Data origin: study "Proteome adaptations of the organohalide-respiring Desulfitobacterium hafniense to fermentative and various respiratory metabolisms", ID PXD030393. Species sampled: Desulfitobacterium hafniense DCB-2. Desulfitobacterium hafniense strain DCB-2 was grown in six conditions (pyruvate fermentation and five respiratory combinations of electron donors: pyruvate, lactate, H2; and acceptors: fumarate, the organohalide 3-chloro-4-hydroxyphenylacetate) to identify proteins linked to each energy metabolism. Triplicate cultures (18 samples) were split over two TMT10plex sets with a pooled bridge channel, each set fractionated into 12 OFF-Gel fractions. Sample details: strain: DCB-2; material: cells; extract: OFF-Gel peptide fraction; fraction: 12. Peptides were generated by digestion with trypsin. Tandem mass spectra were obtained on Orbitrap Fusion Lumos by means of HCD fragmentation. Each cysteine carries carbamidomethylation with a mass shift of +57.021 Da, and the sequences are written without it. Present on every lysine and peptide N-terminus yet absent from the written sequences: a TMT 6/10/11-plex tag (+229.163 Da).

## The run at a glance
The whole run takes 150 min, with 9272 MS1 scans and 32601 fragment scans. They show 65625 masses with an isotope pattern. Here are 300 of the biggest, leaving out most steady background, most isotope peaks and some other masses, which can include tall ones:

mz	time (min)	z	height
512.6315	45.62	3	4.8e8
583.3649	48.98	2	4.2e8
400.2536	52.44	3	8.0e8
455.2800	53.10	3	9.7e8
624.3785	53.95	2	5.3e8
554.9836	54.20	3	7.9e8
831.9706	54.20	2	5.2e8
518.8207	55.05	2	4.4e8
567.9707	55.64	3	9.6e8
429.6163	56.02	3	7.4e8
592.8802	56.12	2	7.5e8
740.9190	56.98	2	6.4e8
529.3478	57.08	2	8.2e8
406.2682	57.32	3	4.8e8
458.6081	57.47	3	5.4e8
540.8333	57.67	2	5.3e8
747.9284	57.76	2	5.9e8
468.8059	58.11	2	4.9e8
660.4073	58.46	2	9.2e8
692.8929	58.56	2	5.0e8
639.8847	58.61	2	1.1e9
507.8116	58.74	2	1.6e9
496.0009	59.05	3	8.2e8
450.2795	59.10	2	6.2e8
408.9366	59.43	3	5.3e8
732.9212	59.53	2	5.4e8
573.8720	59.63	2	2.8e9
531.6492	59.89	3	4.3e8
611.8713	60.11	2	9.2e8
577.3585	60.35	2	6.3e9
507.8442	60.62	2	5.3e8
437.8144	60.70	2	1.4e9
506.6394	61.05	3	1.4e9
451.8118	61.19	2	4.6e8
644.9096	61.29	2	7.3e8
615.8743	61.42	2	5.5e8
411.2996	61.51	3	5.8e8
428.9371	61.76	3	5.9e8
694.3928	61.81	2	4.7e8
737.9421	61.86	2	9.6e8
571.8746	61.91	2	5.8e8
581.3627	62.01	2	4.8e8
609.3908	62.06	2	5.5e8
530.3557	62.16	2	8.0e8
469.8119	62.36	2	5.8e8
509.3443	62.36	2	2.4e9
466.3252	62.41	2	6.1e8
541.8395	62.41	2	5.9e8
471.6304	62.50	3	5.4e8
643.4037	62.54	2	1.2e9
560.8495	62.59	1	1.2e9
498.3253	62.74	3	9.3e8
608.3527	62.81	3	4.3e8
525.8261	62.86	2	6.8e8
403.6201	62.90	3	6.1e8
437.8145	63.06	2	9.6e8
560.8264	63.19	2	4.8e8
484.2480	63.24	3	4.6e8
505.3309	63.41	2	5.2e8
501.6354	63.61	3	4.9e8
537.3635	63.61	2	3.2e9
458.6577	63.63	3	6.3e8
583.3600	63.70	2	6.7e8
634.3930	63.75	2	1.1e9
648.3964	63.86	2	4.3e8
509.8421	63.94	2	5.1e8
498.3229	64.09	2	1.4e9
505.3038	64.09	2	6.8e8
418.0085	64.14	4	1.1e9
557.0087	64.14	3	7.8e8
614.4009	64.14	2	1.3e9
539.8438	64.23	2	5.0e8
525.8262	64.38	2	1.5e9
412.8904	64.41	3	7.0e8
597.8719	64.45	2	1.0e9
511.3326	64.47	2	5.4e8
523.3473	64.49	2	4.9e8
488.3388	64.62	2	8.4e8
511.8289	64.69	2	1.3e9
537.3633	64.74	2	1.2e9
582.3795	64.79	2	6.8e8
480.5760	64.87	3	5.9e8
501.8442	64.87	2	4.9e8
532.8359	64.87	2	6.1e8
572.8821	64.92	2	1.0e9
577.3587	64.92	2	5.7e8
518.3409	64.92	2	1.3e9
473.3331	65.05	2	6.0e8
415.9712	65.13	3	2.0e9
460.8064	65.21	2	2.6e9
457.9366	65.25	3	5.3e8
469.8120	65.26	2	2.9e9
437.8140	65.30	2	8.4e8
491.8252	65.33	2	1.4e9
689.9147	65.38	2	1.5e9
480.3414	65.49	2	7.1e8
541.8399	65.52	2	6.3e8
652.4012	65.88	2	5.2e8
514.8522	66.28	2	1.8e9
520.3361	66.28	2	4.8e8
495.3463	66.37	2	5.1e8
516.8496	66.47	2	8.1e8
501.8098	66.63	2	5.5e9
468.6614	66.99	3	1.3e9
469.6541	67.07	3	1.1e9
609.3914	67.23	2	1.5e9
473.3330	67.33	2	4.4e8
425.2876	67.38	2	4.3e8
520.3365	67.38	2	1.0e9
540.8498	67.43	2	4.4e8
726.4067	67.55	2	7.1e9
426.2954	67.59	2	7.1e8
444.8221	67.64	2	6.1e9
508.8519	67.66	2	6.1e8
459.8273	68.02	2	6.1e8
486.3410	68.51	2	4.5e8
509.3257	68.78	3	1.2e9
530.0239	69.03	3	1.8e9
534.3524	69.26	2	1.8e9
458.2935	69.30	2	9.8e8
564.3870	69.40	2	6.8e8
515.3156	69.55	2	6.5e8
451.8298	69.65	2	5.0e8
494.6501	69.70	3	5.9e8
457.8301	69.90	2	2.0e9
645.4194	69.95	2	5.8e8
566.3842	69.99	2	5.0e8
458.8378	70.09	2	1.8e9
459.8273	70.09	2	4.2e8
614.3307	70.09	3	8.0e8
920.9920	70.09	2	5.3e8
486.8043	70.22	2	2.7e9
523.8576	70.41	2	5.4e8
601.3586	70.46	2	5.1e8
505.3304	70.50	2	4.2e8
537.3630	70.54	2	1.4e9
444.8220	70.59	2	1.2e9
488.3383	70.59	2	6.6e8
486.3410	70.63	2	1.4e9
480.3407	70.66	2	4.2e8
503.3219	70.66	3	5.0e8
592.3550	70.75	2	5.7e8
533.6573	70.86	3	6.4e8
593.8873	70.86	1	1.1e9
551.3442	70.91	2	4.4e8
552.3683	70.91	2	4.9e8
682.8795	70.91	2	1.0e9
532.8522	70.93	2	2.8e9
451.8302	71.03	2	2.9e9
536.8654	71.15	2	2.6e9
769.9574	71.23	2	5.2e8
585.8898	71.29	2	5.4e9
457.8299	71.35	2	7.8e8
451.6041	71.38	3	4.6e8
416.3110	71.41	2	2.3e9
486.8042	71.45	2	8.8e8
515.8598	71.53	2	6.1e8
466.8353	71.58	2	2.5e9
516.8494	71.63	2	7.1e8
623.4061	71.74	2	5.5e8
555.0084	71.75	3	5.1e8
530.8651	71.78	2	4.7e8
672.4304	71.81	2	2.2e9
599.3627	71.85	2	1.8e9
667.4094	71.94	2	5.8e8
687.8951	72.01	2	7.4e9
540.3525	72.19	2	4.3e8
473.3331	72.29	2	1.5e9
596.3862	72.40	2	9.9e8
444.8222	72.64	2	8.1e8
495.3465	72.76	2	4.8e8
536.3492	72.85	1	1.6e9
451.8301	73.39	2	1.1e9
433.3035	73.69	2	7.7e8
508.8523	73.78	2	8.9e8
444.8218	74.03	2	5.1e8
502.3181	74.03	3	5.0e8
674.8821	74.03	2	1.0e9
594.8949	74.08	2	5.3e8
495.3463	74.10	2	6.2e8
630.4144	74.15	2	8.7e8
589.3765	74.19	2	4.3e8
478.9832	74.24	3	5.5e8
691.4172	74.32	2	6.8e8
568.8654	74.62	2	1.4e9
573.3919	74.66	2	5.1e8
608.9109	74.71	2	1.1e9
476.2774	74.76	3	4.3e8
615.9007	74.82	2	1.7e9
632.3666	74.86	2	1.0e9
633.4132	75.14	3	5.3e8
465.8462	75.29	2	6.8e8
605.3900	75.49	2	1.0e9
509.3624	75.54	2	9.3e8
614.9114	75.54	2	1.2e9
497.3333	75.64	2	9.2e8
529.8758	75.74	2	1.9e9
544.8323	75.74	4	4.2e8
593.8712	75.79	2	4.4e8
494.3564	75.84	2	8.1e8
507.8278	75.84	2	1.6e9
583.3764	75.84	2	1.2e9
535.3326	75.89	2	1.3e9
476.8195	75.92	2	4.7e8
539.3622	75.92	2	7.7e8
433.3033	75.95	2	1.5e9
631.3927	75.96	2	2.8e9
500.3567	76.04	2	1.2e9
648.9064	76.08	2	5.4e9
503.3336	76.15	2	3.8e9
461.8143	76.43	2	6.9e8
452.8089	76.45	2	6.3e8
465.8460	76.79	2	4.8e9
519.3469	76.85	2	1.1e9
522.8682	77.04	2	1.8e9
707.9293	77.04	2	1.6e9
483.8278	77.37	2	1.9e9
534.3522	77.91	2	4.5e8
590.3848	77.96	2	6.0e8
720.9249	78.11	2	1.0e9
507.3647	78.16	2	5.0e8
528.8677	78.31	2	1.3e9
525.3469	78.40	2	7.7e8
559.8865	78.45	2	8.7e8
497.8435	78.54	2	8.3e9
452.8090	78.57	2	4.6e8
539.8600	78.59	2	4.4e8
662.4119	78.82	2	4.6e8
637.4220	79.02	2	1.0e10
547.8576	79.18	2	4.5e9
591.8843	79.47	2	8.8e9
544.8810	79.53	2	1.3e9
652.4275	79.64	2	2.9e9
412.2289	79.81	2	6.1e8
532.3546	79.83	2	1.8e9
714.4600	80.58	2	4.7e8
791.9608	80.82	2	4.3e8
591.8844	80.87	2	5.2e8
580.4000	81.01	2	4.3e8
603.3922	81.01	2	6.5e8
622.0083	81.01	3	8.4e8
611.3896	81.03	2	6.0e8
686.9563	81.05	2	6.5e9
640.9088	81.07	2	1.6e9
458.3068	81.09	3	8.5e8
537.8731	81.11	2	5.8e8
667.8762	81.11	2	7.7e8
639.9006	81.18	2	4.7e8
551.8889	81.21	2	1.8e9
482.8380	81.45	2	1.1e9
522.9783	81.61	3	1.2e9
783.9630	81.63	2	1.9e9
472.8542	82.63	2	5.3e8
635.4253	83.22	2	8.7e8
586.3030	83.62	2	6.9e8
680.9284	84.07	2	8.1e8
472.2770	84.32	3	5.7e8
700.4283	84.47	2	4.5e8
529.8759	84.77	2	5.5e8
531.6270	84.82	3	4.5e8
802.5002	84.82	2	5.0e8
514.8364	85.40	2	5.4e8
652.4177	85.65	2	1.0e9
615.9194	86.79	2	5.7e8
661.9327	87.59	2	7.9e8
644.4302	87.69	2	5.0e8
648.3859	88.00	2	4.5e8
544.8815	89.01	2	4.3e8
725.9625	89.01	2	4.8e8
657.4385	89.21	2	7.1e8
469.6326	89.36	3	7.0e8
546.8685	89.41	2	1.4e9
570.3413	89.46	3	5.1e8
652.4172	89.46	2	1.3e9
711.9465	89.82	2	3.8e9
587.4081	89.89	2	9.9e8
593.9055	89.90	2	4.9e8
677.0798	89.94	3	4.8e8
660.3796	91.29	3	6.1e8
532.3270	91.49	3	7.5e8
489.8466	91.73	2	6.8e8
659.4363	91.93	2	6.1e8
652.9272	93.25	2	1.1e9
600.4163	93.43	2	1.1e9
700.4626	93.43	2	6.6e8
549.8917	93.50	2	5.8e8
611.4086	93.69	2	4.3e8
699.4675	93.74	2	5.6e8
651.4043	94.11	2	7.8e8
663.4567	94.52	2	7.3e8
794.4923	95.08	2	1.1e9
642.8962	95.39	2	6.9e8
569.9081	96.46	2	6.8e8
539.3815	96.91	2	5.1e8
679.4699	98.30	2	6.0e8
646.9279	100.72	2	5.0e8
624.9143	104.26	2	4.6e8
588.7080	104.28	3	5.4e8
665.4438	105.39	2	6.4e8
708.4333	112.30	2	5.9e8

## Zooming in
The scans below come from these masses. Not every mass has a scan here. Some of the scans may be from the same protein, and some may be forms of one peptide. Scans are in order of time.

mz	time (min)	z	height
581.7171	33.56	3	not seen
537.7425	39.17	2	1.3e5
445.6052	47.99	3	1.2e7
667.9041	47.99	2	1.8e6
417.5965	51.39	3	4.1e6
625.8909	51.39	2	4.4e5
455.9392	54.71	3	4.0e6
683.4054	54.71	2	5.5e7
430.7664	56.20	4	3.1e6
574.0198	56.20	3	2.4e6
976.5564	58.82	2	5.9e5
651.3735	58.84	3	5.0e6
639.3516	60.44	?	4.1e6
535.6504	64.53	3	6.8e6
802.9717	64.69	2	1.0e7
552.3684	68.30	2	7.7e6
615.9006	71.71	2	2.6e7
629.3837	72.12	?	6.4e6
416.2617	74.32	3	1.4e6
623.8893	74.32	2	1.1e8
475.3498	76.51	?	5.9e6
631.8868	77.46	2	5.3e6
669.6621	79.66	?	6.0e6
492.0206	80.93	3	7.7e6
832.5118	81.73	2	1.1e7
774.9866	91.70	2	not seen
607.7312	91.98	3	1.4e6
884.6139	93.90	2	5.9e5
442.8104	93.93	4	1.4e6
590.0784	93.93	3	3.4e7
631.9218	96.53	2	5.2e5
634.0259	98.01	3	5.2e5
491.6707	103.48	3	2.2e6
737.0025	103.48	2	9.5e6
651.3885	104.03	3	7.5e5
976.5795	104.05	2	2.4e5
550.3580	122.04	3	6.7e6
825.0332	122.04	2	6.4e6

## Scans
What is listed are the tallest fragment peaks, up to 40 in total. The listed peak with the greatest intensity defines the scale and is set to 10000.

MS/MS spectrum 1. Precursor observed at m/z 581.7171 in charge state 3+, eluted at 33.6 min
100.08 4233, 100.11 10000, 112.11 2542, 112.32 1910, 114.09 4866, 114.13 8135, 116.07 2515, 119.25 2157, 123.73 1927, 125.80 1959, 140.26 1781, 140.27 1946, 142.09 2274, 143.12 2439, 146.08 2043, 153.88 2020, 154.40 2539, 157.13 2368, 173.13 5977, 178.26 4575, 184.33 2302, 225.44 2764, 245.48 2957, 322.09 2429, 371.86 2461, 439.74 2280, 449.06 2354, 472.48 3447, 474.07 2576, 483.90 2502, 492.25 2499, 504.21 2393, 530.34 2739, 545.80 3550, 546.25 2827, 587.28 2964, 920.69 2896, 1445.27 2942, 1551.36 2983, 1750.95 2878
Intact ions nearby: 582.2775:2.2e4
Fragment annotation: no ion series assigned
Candidates: unassigned

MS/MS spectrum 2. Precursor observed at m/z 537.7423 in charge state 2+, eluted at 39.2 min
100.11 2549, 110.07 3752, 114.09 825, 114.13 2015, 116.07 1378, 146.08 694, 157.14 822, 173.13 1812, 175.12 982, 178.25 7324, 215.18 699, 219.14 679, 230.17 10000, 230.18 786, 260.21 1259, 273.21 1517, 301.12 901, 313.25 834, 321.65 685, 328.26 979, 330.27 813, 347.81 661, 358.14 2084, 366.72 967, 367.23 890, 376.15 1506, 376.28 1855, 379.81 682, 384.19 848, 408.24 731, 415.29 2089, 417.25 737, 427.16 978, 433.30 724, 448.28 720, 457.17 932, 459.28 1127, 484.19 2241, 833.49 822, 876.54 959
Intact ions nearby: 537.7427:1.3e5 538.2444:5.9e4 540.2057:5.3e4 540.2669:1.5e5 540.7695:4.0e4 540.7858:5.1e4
Fragment annotation: no ion series assigned
Candidates: no confident match

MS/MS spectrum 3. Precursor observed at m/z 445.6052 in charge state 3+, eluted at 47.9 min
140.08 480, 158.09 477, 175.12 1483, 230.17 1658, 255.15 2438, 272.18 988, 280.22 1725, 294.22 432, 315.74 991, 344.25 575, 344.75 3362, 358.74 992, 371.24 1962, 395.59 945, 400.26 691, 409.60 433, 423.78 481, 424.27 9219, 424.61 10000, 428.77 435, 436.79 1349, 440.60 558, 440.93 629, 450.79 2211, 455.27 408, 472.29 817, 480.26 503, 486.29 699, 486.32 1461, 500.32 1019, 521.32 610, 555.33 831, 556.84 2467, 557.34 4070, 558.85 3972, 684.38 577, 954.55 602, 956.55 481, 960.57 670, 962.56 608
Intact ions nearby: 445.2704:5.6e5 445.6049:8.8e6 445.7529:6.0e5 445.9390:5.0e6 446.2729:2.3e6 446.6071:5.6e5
Fragment annotation:
175.12,y1
272.18,y2
371.24,y3
472.29,y4
294.22,b1++
358.74,b2++
158.09,y1-NH3
255.15,y2-NH3
455.27,y4-NH3
555.33,y5-CH4SO
684.38,y6-CH4SO
424.27,parent-CH4SO+++
230.17,tag ion
424.61,parent-CH4SO+++ M+1
Candidates:
  KEM[+15.9949]TVPR: 99%

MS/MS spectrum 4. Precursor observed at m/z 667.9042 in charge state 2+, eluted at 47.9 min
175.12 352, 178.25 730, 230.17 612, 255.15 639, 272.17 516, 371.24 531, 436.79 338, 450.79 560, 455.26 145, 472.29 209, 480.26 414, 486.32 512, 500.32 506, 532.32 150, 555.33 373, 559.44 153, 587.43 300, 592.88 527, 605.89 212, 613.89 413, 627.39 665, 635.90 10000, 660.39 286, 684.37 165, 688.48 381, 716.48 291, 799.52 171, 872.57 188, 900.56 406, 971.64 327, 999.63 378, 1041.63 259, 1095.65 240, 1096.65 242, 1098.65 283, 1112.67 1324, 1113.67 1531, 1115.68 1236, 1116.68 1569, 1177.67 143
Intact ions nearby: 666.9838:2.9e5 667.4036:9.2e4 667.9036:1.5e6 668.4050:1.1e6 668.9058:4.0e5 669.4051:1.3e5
Same neutral mass as scan 3, in a different charge state and at about the same time. Recurring here: scan 3's y1, y2, y3 and y4.
Fragment annotation:
175.12,y1
272.17,y2
371.24,y3
472.29,y4
587.43,b1
716.48,b2
532.32,b5++
255.15,y2-NH3
455.26,y4-NH3
555.33,y5-CH4SO
684.37,y6-CH4SO
799.52,b3-CH4SO
900.56,b4-CH4SO
999.63,b5-CH4SO
559.44,a1
688.48,a2
635.90,parent-CH4SO++
230.17,tag ion
Candidates:
  KEM[+15.9949]TVPR: 90%

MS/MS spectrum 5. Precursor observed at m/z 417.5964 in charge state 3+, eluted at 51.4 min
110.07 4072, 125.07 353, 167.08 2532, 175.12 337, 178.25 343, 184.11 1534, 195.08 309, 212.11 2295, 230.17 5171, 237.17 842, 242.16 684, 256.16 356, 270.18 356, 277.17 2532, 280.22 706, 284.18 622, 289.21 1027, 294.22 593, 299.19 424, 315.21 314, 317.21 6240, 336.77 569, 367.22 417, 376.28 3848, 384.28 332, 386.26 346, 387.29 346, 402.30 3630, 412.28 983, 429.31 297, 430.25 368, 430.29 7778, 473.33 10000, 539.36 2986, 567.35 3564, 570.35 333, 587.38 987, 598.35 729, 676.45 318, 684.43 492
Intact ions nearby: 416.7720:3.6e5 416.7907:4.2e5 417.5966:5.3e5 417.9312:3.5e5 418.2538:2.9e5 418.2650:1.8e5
Fragment annotation:
376.28,y1
473.33,y2
237.17,y2++
587.38,y3
684.43,y4
317.21,b1
430.29,b2
567.35,b3
284.18,b3++
570.35,y3-NH3
412.28,b2-H2O
289.21,a1
402.30,a2
539.36,a3
184.11,int. PN-CO
212.11,int. PN
110.07,Imm-H
230.17,tag ion
Candidates:
  SIHPNPK: 99%

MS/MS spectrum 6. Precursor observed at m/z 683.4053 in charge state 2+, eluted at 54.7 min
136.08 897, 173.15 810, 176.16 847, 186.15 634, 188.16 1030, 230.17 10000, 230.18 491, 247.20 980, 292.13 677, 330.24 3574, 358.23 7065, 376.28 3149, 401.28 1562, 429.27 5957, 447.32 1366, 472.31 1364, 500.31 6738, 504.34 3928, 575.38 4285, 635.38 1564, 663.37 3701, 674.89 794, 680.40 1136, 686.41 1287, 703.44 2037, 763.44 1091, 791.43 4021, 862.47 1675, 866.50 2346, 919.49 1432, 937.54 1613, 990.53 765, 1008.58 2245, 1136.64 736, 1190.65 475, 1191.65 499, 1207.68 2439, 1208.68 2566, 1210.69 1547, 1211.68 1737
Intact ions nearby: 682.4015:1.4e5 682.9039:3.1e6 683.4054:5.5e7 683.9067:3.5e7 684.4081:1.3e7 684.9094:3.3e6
Fragment annotation:
376.28,y1
447.32,y2
504.34,y3
575.38,y4
703.44,y5
866.50,y6
937.54,y7
1008.58,y8
358.23,b1
429.27,b2
500.31,b3
663.37,b4
791.43,b5
862.47,b6
919.49,b7
990.53,b8
686.41,y5-NH3
330.24,a1
401.28,a2
472.31,a3
635.38,a4
763.44,a5
674.89,parent-NH3++
292.13,int. YQ
136.08,Imm-Y
230.17,tag ion
Candidates:
  QAAYQAGAK: 99%

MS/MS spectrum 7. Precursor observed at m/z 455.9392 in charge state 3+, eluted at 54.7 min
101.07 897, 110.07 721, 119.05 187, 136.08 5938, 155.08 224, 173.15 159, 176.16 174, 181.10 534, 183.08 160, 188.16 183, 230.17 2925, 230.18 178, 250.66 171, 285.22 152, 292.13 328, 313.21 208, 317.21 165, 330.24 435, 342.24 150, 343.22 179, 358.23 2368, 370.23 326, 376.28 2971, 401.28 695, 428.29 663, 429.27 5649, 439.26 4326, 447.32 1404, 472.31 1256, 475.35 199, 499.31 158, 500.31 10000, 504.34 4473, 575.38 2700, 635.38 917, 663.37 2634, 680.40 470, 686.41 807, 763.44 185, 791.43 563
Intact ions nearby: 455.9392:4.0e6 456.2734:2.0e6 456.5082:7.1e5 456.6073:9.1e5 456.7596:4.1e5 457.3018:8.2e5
Same neutral mass as scan 6, at another charge and at about the same time. Recurring here: scan 6's b2, b3, b4, b5, y1, y2, y3 and y4.
Fragment annotation:
376.28,y1
447.32,y2
504.34,y3
575.38,y4
358.23,b1
429.27,b2
500.31,b3
663.37,b4
791.43,b5
686.41,y5-NH3
330.24,a1
401.28,a2
472.31,a3
635.38,a4
763.44,a5
292.13,int. YQ
101.07,Imm-Q
136.08,Imm-Y
230.17,tag ion
Candidates:
  QAAYQAGAK: 99%

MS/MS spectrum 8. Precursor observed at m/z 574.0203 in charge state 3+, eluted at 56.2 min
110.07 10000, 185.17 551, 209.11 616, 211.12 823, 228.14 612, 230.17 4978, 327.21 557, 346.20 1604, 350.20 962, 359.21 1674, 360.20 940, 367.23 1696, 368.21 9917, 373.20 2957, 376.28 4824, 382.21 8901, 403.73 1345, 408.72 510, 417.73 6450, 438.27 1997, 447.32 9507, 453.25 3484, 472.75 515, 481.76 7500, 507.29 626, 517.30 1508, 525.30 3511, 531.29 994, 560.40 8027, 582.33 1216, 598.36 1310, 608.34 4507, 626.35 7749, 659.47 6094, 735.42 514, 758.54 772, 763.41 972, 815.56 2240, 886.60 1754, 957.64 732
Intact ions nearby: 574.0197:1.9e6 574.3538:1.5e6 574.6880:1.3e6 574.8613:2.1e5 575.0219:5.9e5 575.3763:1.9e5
Fragment annotation:
376.28,y1
447.32,y2
560.40,y3
659.47,y4
758.54,y5
815.56,y6
886.60,y7
957.64,y8
367.23,b1
438.27,b2
525.30,b3
626.35,b4
763.41,b5
382.21,b5++
417.73,b6++
453.25,b7++
481.76,b8++
531.29,b9++
507.29,b3-H2O
608.34,b4-H2O
373.20,b5-H2O++
408.72,b6-H2O++
472.75,b8-H2O++
598.36,a4
735.42,a5
209.11,int. HA
228.14,int. AGV
327.21,int. AGVV
110.07,Imm-H
230.17,tag ion
Candidates:
  HASTHAAGVVIAK: 99%

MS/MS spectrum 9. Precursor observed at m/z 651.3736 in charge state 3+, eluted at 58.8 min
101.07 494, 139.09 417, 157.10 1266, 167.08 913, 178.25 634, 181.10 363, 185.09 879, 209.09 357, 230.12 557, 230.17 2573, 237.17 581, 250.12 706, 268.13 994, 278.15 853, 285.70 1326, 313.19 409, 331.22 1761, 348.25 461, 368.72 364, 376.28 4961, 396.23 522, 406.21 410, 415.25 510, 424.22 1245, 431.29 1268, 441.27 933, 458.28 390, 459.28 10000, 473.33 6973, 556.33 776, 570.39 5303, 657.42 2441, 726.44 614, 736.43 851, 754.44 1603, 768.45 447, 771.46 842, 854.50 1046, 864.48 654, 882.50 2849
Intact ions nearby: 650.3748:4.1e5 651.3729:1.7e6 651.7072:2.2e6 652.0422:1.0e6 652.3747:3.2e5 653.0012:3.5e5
Fragment annotation:
376.28,y1
473.33,y2
237.17,y2++
570.39,y3
285.70,y3++
657.42,y4
331.22,b1
459.28,b2
556.33,b3
754.44,b5
882.50,b6
768.45,y5-NH3
441.27,b2-H2O
736.43,b5-H2O
864.48,b6-H2O
431.29,a2
726.44,a5
854.50,a6
157.10,int. PS-CO
167.08,int. PS-H2O
185.09,int. PS
230.12,int. TQ
424.22,int. QPPT
101.07,Imm-Q
230.17,tag ion
Candidates:
  TQPPTQPSTQSPPK: 99%

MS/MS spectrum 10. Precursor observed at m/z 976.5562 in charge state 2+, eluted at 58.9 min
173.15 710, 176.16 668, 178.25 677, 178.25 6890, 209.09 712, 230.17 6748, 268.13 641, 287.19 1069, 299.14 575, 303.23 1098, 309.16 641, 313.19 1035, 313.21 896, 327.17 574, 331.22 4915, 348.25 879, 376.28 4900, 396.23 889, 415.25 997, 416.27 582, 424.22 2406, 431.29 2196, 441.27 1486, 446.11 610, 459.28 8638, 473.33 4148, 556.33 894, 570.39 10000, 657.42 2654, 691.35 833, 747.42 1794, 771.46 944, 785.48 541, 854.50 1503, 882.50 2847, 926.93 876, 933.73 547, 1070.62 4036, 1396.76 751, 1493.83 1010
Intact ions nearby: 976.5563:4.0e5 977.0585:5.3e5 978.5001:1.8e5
The same neutral mass as scan 9, in a different charge state and at about the same time. Shared peaks include scan 9's b1, b2, b3, b6, y1, y2, y3 and y4.
Fragment annotation:
376.28,y1
473.33,y2
570.39,y3
657.42,y4
785.48,y5
1070.62,y8
1493.83,y12
747.42,y12++
331.22,b1
459.28,b2
556.33,b3
882.50,b6
441.27,b2-H2O
303.23,a1
431.29,a2
854.50,a6
309.16,int. PTQ-H2O
327.17,int. PTQ
424.22,int. QPPT
230.17,tag ion
Candidates:
  TQPPTQPSTQSPPK: 99%

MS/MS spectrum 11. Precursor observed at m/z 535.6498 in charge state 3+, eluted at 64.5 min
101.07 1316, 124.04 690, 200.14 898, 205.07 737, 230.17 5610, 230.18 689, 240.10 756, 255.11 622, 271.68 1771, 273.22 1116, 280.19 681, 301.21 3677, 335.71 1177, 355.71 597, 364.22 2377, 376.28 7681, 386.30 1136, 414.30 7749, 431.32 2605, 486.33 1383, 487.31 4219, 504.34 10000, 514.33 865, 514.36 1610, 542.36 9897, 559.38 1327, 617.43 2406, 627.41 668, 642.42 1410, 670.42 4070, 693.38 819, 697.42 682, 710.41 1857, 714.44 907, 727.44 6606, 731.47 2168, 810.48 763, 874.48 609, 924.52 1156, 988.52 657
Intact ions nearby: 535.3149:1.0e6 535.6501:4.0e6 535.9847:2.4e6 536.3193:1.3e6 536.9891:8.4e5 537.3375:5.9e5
Fragment annotation:
376.28,y1
504.34,y2
617.43,y3
731.47,y4
301.21,b1
414.30,b2
542.36,b3
670.42,b4
727.44,b5
874.48,b6
988.52,b7
486.33,y2-H2O
487.31,y2-NH3
714.44,y4-NH3
710.41,b5-NH3
810.48,b6-CH4SO
924.52,b7-CH4SO
273.22,a1
386.30,a2
514.36,a3
642.42,a4
205.07,int. GM[+15.9949]
101.07,Imm-Q
230.17,tag ion
Candidates:
  ALQQGM[+15.9949]NLQK: 99%

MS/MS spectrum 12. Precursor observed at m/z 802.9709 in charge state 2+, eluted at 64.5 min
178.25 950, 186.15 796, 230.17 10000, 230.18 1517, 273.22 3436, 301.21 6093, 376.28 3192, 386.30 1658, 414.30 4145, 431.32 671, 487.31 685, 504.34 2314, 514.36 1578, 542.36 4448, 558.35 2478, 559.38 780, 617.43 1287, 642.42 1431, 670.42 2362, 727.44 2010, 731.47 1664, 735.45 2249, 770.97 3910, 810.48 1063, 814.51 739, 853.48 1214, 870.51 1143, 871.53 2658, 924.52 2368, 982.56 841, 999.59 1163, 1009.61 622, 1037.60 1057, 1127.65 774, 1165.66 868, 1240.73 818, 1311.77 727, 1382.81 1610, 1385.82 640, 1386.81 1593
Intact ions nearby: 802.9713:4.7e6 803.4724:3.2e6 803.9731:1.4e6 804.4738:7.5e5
The same neutral mass as scan 11, in a different charge state and at about the same time. The peaks in common include that scan's b2, b3, b4, b5, y1, y2, y3 and y4.
Fragment annotation:
376.28,y1
504.34,y2
617.43,y3
731.47,y4
301.21,b1
414.30,b2
542.36,b3
670.42,b4
727.44,b5
487.31,y2-NH3
814.51,y5-CH4SO
871.53,y6-CH4SO
999.59,y7-CH4SO
1127.65,y8-CH4SO
1240.73,y9-CH4SO
810.48,b6-CH4SO
924.52,b7-CH4SO
1037.60,b8-CH4SO
1165.66,b9-CH4SO
273.22,a1
386.30,a2
514.36,a3
642.42,a4
770.97,parent-CH4SO++
230.17,tag ion
Candidates:
  ALQQGM[+15.9949]NLQK: 99%

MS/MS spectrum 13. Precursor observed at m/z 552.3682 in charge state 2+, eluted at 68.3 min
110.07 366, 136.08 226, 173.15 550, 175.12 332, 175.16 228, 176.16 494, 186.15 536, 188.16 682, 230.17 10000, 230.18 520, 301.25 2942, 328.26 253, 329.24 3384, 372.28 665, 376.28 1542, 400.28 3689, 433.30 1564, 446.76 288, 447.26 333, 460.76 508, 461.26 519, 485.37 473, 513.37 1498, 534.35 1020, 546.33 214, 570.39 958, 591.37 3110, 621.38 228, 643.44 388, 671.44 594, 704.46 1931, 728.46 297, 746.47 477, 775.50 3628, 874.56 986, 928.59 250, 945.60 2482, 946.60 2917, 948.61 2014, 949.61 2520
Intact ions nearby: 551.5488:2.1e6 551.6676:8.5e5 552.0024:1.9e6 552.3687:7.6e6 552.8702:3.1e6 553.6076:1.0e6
Fragment annotation:
376.28,y1
433.30,y2
534.35,y3
591.37,y4
704.46,y5
775.50,y6
329.24,b1
400.28,b2
513.37,b3
570.39,b4
671.44,b5
728.46,b6
301.25,a1
372.28,a2
485.37,a3
643.44,a5
230.17,tag ion
Candidates:
  VALGTGK: 99%

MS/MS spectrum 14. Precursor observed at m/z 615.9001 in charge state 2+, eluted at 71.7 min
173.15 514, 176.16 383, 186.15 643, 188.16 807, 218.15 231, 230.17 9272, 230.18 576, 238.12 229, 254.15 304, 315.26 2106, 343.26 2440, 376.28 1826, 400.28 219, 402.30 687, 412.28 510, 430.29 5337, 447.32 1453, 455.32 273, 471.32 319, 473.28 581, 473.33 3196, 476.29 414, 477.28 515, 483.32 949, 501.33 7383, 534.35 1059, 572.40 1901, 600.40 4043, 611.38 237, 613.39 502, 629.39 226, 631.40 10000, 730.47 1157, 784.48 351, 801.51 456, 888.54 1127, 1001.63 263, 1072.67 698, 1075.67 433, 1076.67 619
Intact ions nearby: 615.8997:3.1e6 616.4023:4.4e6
Fragment annotation:
376.28,y1
447.32,y2
534.35,y3
631.40,y4
730.47,y5
801.51,y6
888.54,y7
343.26,b1
430.29,b2
501.33,b3
600.40,b4
784.48,b6
613.39,y4-H2O
412.28,b2-H2O
483.32,b3-H2O
315.26,a1
402.30,a2
473.33,a3
572.40,a4
230.17,tag ion
Candidates:
  LSAVPSAK: 99%

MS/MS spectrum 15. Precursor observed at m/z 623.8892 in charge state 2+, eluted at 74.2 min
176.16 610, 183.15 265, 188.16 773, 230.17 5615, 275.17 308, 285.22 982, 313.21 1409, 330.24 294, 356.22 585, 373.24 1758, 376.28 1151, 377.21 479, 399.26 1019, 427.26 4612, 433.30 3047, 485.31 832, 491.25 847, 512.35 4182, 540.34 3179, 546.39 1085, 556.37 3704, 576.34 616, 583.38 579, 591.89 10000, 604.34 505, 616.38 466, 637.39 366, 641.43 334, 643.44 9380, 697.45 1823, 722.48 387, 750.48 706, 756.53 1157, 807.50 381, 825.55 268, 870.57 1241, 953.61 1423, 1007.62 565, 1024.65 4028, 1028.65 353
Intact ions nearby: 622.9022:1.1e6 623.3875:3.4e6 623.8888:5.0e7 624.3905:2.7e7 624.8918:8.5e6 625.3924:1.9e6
Fragment annotation:
376.28,y1
433.30,y2
546.39,y3
643.44,y4
756.53,y5
870.57,y6
377.21,b1
491.25,b2
604.34,b3
427.26,b2-CH4SO
540.34,b3-CH4SO
637.39,b4-CH4SO
750.48,b5-CH4SO
807.50,b6-CH4SO
576.34,a3
591.89,parent-CH4SO++
230.17,tag ion
Candidates:
  M[+15.9949]NLPLGK: 99%

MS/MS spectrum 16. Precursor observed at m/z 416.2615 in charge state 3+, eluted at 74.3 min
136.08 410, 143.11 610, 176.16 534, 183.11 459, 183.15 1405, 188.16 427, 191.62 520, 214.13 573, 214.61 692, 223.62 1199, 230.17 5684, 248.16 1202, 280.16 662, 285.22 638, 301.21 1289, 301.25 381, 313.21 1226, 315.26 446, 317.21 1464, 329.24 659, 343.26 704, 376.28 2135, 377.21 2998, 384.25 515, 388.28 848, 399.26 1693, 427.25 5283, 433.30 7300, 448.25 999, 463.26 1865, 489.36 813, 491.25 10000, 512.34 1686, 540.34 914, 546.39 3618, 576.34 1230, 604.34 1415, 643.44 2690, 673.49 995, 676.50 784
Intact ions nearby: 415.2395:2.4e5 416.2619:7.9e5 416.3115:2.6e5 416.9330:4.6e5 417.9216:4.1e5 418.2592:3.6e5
The same neutral mass as scan 15, at another charge and at about the same time. Recurring here: that scan's b1, b2, b3, y1, y2, y3 and y4.
Fragment annotation:
376.28,y1
433.30,y2
546.39,y3
643.44,y4
377.21,b1
491.25,b2
604.34,b3
427.25,b2-CH4SO
540.34,b3-CH4SO
463.26,a2
576.34,a3
230.17,tag ion
Candidates:
  M[+15.9949]NLPLGK: 99%

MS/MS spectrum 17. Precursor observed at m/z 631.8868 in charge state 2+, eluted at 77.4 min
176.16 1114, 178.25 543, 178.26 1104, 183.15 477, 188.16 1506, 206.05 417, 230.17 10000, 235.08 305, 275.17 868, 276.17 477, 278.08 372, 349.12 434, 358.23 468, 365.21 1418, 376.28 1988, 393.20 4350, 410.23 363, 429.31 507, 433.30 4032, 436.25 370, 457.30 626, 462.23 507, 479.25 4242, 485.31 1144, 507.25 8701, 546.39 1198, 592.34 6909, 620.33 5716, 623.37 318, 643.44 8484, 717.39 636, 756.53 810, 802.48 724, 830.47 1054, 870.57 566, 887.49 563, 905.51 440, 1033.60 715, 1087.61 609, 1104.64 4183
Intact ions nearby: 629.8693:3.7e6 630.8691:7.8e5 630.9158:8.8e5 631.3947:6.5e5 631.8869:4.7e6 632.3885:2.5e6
Relative to scan 15, the neutral mass is about 16.00 Da heavier. The peaks in common include that scan's y1, y2, y3, y4, y5 and y6. Moved by the same mass: that scan's b1 to 393.20, b2 to 507.25, b3 to 620.33.
Fragment annotation:
376.28,y1
433.30,y2
546.39,y3
643.44,y4
756.53,y5
870.57,y6
393.20,b1
507.25,b2
620.33,b3
717.39,b4
830.47,b5
887.49,b6
365.21,a1
479.25,a2
592.34,a3
802.48,a5
623.37,parent-NH3++
230.17,tag ion
Candidates:
  M[+31.9898]NLPLGK: 90%

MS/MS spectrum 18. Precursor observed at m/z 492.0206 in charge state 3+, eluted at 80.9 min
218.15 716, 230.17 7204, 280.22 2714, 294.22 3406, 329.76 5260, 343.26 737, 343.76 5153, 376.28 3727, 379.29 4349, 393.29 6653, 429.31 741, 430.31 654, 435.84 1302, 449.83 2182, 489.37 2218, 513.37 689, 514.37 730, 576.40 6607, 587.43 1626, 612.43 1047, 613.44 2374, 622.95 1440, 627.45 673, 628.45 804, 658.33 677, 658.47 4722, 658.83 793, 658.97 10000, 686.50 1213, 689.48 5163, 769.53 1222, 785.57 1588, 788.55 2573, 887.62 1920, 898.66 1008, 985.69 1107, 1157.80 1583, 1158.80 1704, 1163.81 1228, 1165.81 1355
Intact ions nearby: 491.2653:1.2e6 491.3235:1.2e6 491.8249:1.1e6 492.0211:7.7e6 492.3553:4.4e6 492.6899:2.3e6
Fragment annotation:
376.28,y1
489.37,y2
576.40,y3
689.48,y4
788.55,y5
887.62,y6
587.43,b1
294.22,b1++
686.50,b2
343.76,b2++
785.57,b3
393.29,b3++
898.66,b4
449.83,b4++
985.69,b5
230.17,tag ion
Candidates:
  KVVISLK: 99%

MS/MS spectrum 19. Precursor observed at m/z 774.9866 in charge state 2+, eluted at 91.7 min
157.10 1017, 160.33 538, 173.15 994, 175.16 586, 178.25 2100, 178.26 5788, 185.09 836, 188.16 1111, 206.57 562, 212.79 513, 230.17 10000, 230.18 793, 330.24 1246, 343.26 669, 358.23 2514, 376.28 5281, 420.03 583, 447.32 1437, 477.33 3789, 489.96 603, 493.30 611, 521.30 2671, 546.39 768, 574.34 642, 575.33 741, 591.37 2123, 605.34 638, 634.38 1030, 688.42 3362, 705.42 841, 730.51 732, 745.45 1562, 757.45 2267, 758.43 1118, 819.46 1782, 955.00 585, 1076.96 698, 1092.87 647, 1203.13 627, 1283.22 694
Fragment annotation:
376.28,y1
447.32,y2
546.39,y3
730.51,y5
358.23,b1
521.30,b2
634.38,b3
705.42,b4
819.46,b5
330.24,a1
493.30,a2
230.17,tag ion
Candidates:
  QYLANLAVAK: 99%

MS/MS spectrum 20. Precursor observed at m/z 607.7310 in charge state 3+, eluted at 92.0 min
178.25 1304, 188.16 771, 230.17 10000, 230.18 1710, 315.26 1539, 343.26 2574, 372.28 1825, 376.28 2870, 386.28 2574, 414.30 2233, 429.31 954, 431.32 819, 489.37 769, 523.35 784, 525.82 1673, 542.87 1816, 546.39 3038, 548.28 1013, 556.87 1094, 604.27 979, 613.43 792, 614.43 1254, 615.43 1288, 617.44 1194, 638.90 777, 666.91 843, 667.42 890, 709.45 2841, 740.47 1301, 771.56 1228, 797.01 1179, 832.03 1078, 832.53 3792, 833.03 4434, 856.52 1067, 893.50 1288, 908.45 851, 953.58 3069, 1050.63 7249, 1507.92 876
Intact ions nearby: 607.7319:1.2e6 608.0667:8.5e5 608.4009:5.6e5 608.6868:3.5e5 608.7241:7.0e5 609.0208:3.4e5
Fragment annotation:
376.28,y1
489.37,y2
546.39,y3
709.45,y4
856.52,y5
953.58,y6
1050.63,y7
525.82,y7++
343.26,b1
414.30,b2
771.56,b3
386.28,b3++
556.87,b6++
666.91,b8++
315.26,a1
429.31,int. AK
230.17,tag ion
667.42,b8++ M+1
Candidates:
  IAKPPFYGLK: 99%

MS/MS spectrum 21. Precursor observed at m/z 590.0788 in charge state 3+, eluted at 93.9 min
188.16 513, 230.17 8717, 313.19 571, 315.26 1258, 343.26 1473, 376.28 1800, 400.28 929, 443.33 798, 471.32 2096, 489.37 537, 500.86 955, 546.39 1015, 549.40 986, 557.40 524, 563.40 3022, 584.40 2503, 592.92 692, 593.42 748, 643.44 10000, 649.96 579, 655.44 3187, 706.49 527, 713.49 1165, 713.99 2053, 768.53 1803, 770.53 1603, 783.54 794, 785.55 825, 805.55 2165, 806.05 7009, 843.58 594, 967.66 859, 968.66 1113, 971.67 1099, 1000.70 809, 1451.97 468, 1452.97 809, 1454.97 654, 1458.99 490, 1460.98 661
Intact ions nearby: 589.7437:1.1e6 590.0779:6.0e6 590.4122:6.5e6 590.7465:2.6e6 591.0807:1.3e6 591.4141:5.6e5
Fragment annotation:
376.28,y1
489.37,y2
546.39,y3
643.44,y4
1000.70,y5
500.86,y5++
557.40,y6++
592.92,y7++
713.49,y10++
343.26,b1
400.28,b2
471.32,b3
584.40,b4
655.44,b5
768.53,b6
563.40,b7++
315.26,a1
443.33,a3
313.19,int. GALA
230.17,tag ion
593.42,y7++ M+1
Candidates:
  LGALAIKPGLK: 99%

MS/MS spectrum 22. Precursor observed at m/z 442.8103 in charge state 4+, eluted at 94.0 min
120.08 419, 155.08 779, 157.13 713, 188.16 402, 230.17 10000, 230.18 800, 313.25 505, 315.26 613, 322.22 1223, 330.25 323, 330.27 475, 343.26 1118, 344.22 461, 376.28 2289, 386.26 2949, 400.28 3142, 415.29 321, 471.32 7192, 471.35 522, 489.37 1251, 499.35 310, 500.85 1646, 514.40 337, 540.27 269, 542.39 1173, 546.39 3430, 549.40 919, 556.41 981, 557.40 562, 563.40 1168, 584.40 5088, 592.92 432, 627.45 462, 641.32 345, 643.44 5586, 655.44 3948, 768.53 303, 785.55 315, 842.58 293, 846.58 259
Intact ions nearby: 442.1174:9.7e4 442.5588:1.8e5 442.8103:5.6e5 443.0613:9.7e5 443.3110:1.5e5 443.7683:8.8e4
The same neutral mass as scan 21, at another charge and at about the same time. Recurring here: that scan's b7++, y1, y2, y3, y4, y5++, y6++ and y7++.
Fragment annotation:
376.28,y1
489.37,y2
546.39,y3
643.44,y4
322.22,y4++
500.85,y5++
557.40,y6++
592.92,y7++
343.26,b1
400.28,b2
471.32,b3
584.40,b4
655.44,b5
768.53,b6
563.40,b7++
471.35,y2-H2O
315.26,a1
556.41,a4
627.45,a5
155.08,int. PG
542.39,int. AIK
230.17,tag ion
Candidates:
  LGALAIKPGLK: 99%

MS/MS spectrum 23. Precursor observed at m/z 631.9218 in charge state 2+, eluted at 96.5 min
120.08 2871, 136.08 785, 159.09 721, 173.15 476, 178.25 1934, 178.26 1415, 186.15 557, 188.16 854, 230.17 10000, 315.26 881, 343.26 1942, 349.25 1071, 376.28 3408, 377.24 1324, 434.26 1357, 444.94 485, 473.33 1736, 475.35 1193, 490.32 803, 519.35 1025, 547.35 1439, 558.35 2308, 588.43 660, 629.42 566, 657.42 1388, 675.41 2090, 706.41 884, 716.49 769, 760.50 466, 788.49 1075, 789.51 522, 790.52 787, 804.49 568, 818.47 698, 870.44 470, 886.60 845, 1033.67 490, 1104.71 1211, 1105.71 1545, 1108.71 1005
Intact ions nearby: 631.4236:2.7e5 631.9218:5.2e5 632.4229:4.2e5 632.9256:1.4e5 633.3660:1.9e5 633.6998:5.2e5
Fragment annotation:
376.28,y1
475.35,y2
588.43,y3
716.49,y4
886.60,y6
377.24,b1
434.26,b2
547.35,b3
675.41,b4
788.49,b5
349.25,a1
519.35,a3
760.50,a5
120.08,Imm-F
230.17,tag ion
Candidates:
  FGIQIVK: 99%

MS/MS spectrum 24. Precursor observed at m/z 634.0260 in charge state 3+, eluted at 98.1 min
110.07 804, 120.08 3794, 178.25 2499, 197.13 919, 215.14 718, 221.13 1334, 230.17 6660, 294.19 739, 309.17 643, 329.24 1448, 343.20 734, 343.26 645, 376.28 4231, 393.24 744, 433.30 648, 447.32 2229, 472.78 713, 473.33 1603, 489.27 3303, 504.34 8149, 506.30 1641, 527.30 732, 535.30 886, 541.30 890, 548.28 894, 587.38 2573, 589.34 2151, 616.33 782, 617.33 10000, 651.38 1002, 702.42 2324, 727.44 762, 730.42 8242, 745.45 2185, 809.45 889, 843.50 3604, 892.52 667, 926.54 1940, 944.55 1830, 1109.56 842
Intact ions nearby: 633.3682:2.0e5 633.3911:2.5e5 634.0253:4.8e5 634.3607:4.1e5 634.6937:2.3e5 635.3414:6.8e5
Fragment annotation:
376.28,y1
447.32,y2
504.34,y3
651.38,y4
809.45,y6
329.24,b1
489.27,b2
617.33,b3
730.42,b4
843.50,b5
944.55,b6
587.38,y4-CH4SO
745.45,y6-CH4SO
892.52,y7-CH4SO
926.54,b6-H2O
589.34,a3
702.42,a4
197.13,int. IT-H2O
215.14,int. IT
120.08,Imm-F
230.17,tag ion
Candidates:
  VCQIITFGTM[+15.9949]GAK: 99%

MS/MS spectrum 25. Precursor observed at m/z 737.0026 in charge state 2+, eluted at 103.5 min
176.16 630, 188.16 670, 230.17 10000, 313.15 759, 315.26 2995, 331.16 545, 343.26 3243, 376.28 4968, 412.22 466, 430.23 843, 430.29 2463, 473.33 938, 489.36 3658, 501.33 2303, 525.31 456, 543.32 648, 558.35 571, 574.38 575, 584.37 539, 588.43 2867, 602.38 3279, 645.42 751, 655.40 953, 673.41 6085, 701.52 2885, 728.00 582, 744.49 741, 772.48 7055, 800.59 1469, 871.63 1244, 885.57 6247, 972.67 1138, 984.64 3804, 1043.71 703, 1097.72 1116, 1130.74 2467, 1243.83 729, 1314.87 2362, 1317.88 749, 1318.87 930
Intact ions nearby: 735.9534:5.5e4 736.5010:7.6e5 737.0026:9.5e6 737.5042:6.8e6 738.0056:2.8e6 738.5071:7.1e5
Fragment annotation:
376.28,y1
489.36,y2
588.43,y3
701.52,y4
800.59,y5
871.63,y6
972.67,y7
1043.71,y8
1130.74,y9
343.26,b1
430.29,b2
501.33,b3
602.38,b4
673.41,b5
772.48,b6
885.57,b7
984.64,b8
1097.72,b9
584.37,b4-H2O
655.40,b5-H2O
315.26,a1
473.33,a3
574.38,a4
645.42,a5
744.49,a6
728.00,parent-H2O++
331.16,int. SATA
230.17,tag ion
Candidates:
  ISATAVLVIK: 99%

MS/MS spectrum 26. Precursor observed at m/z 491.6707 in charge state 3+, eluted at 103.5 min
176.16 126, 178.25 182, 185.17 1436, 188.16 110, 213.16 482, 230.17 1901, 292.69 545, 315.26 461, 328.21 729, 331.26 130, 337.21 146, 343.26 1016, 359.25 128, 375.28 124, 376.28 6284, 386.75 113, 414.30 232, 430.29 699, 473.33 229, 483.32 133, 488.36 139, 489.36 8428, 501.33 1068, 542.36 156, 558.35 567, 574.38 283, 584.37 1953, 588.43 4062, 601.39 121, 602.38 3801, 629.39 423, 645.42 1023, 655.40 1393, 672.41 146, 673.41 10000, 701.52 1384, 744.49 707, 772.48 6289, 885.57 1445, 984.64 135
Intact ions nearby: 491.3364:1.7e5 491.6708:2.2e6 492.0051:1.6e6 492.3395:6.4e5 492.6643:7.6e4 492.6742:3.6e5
Same neutral mass as scan 25, in a different charge state and at about the same time. Shared peaks include that scan's b5, b6, b7, b8, y1, y2, y3 and y4.
Fragment annotation:
376.28,y1
489.36,y2
588.43,y3
701.52,y4
343.26,b1
430.29,b2
501.33,b3
602.38,b4
673.41,b5
772.48,b6
885.57,b7
984.64,b8
359.25,y1-NH3
483.32,b3-H2O
584.37,b4-H2O
655.40,b5-H2O
315.26,a1
473.33,a3
574.38,a4
645.42,a5
744.49,a6
185.17,int. VL-CO
213.16,int. VL
230.17,tag ion
Candidates:
  ISATAVLVIK: 99%

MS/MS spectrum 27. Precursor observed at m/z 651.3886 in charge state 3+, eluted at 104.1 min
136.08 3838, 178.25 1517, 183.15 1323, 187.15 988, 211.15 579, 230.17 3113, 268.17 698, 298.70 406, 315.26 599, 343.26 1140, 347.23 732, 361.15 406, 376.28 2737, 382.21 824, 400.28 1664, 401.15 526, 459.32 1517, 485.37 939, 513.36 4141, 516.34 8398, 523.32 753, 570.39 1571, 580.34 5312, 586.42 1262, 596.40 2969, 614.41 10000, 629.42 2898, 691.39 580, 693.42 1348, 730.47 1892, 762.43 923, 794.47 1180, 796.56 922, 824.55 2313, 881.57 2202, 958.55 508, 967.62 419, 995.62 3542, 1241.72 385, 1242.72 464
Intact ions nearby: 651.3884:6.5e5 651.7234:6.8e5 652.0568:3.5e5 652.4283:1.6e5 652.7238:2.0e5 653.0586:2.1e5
Fragment annotation:
376.28,y1
523.32,y2
580.34,y3
693.42,y4
794.47,y5
343.26,b1
400.28,b2
513.36,b3
614.41,b4
824.55,b6
881.57,b7
995.62,b8
459.32,y2-CH4SO
516.34,y3-CH4SO
629.42,y4-CH4SO
730.47,y5-CH4SO
596.40,b4-H2O
1241.72,b10-H2O
315.26,a1
485.37,a3
586.42,a4
796.56,a6
967.62,a8
183.15,int. PL-CO
211.15,int. PL
268.17,int. PLG
382.21,int. PLGN
136.08,Imm-Y
230.17,tag ion
1242.72,b10-H2O M+1
Candidates:
  IGLTPLGNYTIGM[+15.9949]K: 99%

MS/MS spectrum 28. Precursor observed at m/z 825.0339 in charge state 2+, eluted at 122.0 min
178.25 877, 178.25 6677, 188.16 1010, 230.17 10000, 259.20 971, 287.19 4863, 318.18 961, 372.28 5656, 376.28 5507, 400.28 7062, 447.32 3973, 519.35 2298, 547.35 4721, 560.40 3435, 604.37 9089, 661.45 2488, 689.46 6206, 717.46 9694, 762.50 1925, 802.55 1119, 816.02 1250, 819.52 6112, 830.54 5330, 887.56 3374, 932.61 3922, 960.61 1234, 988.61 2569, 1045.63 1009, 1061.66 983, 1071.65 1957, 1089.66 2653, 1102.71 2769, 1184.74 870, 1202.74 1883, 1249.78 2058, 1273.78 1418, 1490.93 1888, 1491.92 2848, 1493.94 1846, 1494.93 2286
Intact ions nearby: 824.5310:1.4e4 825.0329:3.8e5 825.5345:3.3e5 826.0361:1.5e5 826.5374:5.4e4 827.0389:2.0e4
Fragment annotation:
376.28,y1
447.32,y2
560.40,y3
661.45,y4
762.50,y5
819.52,y6
932.61,y7
1102.71,y9
1249.78,y10
287.19,b1
400.28,b2
547.35,b3
604.37,b4
717.46,b5
830.54,b6
887.56,b7
988.61,b8
1089.66,b9
1202.74,b10
1273.78,b11
1071.65,b9-H2O
1184.74,b10-H2O
259.20,a1
372.28,a2
519.35,a3
689.46,a5
802.55,a6
960.61,a8
1061.66,a9
816.02,parent-H2O++
318.18,int. LFG
230.17,tag ion
Candidates:
  GLFGLLGTTLAK: 99%

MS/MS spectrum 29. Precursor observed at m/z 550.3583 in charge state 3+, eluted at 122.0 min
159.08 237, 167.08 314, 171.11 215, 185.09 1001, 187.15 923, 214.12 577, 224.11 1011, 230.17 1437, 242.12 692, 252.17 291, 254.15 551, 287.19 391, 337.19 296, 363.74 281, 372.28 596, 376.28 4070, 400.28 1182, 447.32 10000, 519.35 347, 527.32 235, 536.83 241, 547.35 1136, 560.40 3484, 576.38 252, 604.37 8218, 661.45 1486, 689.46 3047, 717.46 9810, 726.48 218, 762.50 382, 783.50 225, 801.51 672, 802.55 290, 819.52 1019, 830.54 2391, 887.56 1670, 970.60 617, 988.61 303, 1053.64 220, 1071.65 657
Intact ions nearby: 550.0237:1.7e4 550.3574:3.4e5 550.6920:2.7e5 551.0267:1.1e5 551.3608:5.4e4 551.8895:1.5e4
Same neutral mass as scan 28, in a different charge state and at about the same time. Shared peaks include that scan's b7, b8, y1, y2, y3, y4, y5 and y6.
Fragment annotation:
376.28,y1
447.32,y2
560.40,y3
661.45,y4
762.50,y5
819.52,y6
287.19,b1
400.28,b2
547.35,b3
604.37,b4
717.46,b5
830.54,b6
887.56,b7
988.61,b8
801.51,y6-H2O
970.60,b8-H2O
1071.65,b9-H2O
372.28,a2
519.35,a3
576.38,a4
689.46,a5
802.55,a6
159.08,int. GT
171.11,int. GL
230.17,tag ion
Candidates:
  GLFGLLGTTLAK: 99%

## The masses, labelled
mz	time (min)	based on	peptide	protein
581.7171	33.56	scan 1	unlabelled	-
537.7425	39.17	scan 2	unlabelled	-
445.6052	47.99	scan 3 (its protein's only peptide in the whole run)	KEM[+15.9949]TVPR	ABC transporter related (B8FR70) (rests on one peptide)
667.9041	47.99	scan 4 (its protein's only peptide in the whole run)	KEM[+15.9949]TVPR	ABC transporter related (B8FR70) (rests on one peptide)
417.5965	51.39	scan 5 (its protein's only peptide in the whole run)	SIHPNPK	speE (rests on one peptide)
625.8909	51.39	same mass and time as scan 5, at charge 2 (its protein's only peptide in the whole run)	SIHPNPK	speE (rests on one peptide)
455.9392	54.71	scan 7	QAAYQAGAK	mreB
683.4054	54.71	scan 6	QAAYQAGAK	mreB
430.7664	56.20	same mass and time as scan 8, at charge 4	HASTHAAGVVIAK	DNA polymerase III subunit alpha (B8FTK4)
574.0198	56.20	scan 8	HASTHAAGVVIAK	DNA polymerase III subunit alpha (B8FTK4)
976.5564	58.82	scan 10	TQPPTQPSTQSPPK	DNA polymerase III subunit alpha (B8FTK4)
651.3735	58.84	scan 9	TQPPTQPSTQSPPK	DNA polymerase III subunit alpha (B8FTK4)
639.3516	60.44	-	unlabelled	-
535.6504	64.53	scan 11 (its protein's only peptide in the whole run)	ALQQGM[+15.9949]NLQK	trpA (rests on one peptide)
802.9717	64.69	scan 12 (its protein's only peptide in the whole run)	ALQQGM[+15.9949]NLQK	trpA (rests on one peptide)
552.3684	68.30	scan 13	VALGTGK	mreB
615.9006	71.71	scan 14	LSAVPSAK	DNA polymerase III subunit alpha (B8FTK4)
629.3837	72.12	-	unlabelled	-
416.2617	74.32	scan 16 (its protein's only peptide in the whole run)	M[+15.9949]NLPLGK	FMN-binding domain protein (B8FVZ5) (rests on one peptide)
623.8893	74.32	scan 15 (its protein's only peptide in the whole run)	M[+15.9949]NLPLGK	FMN-binding domain protein (B8FVZ5) (rests on one peptide)
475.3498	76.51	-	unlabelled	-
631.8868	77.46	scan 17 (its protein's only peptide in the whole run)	M[+31.9898]NLPLGK	FMN-binding domain protein (B8FVZ5) (rests on one peptide)
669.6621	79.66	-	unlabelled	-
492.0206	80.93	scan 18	KVVISLK	khpB
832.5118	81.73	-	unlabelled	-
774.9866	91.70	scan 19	QYLANLAVAK	khpB
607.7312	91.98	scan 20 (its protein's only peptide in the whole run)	IAKPPFYGLK	Fumarate reductase/succinate dehydrogenase flavoprotein domain protein (B8FUC1) (rests on one peptide)
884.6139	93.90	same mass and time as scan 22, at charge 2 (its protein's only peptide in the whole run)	LGALAIKPGLK	plsX (rests on one peptide)
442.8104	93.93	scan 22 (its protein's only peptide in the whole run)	LGALAIKPGLK	plsX (rests on one peptide)
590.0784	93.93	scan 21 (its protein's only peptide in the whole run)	LGALAIKPGLK	plsX (rests on one peptide)
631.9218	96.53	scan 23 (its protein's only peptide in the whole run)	FGIQIVK	Methyl-accepting chemotaxis sensory transducer (B8FXJ6) (rests on one peptide)
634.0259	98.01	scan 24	VCQIITFGTM[+15.9949]GAK	DNA polymerase III subunit alpha (B8FTK4)
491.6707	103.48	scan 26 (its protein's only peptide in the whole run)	ISATAVLVIK	Sporulation protein YtfJ (B8FY84) (rests on one peptide)
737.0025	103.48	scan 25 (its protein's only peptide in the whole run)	ISATAVLVIK	Sporulation protein YtfJ (B8FY84) (rests on one peptide)
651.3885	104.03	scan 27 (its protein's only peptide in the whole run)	IGLTPLGNYTIGM[+15.9949]K	Metallo-beta-lactamase domain-containing protein (Q24ZI4) (rests on one peptide)
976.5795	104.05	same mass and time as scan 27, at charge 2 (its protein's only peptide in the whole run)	IGLTPLGNYTIGM[+15.9949]K	Metallo-beta-lactamase domain-containing protein (Q24ZI4) (rests on one peptide)
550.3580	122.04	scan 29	GLFGLLGTTLAK	khpB
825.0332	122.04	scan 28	GLFGLLGTTLAK	khpB

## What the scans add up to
- Scans 6, 7 and 13: 2 peptides of Cell shape-determining protein MreB (mreB, B8FZ06). These scans cover residues 117-125 and 316-322 of its 328 residues.
- Scans 8, 9, 10, 14 and 24: 4 peptides of DNA polymerase III subunit alpha (Dhaf_2410, B8FTK4). These scans cover residues 422-434, 502-514 and 1087-1108 of its 1190 residues.
- Scans 18, 19, 28 and 29: 3 peptides of RNA-binding protein KhpB (khpB, B8G0L4). These scans cover residues 41-52, 115-124 and 200-206 of its 212 residues.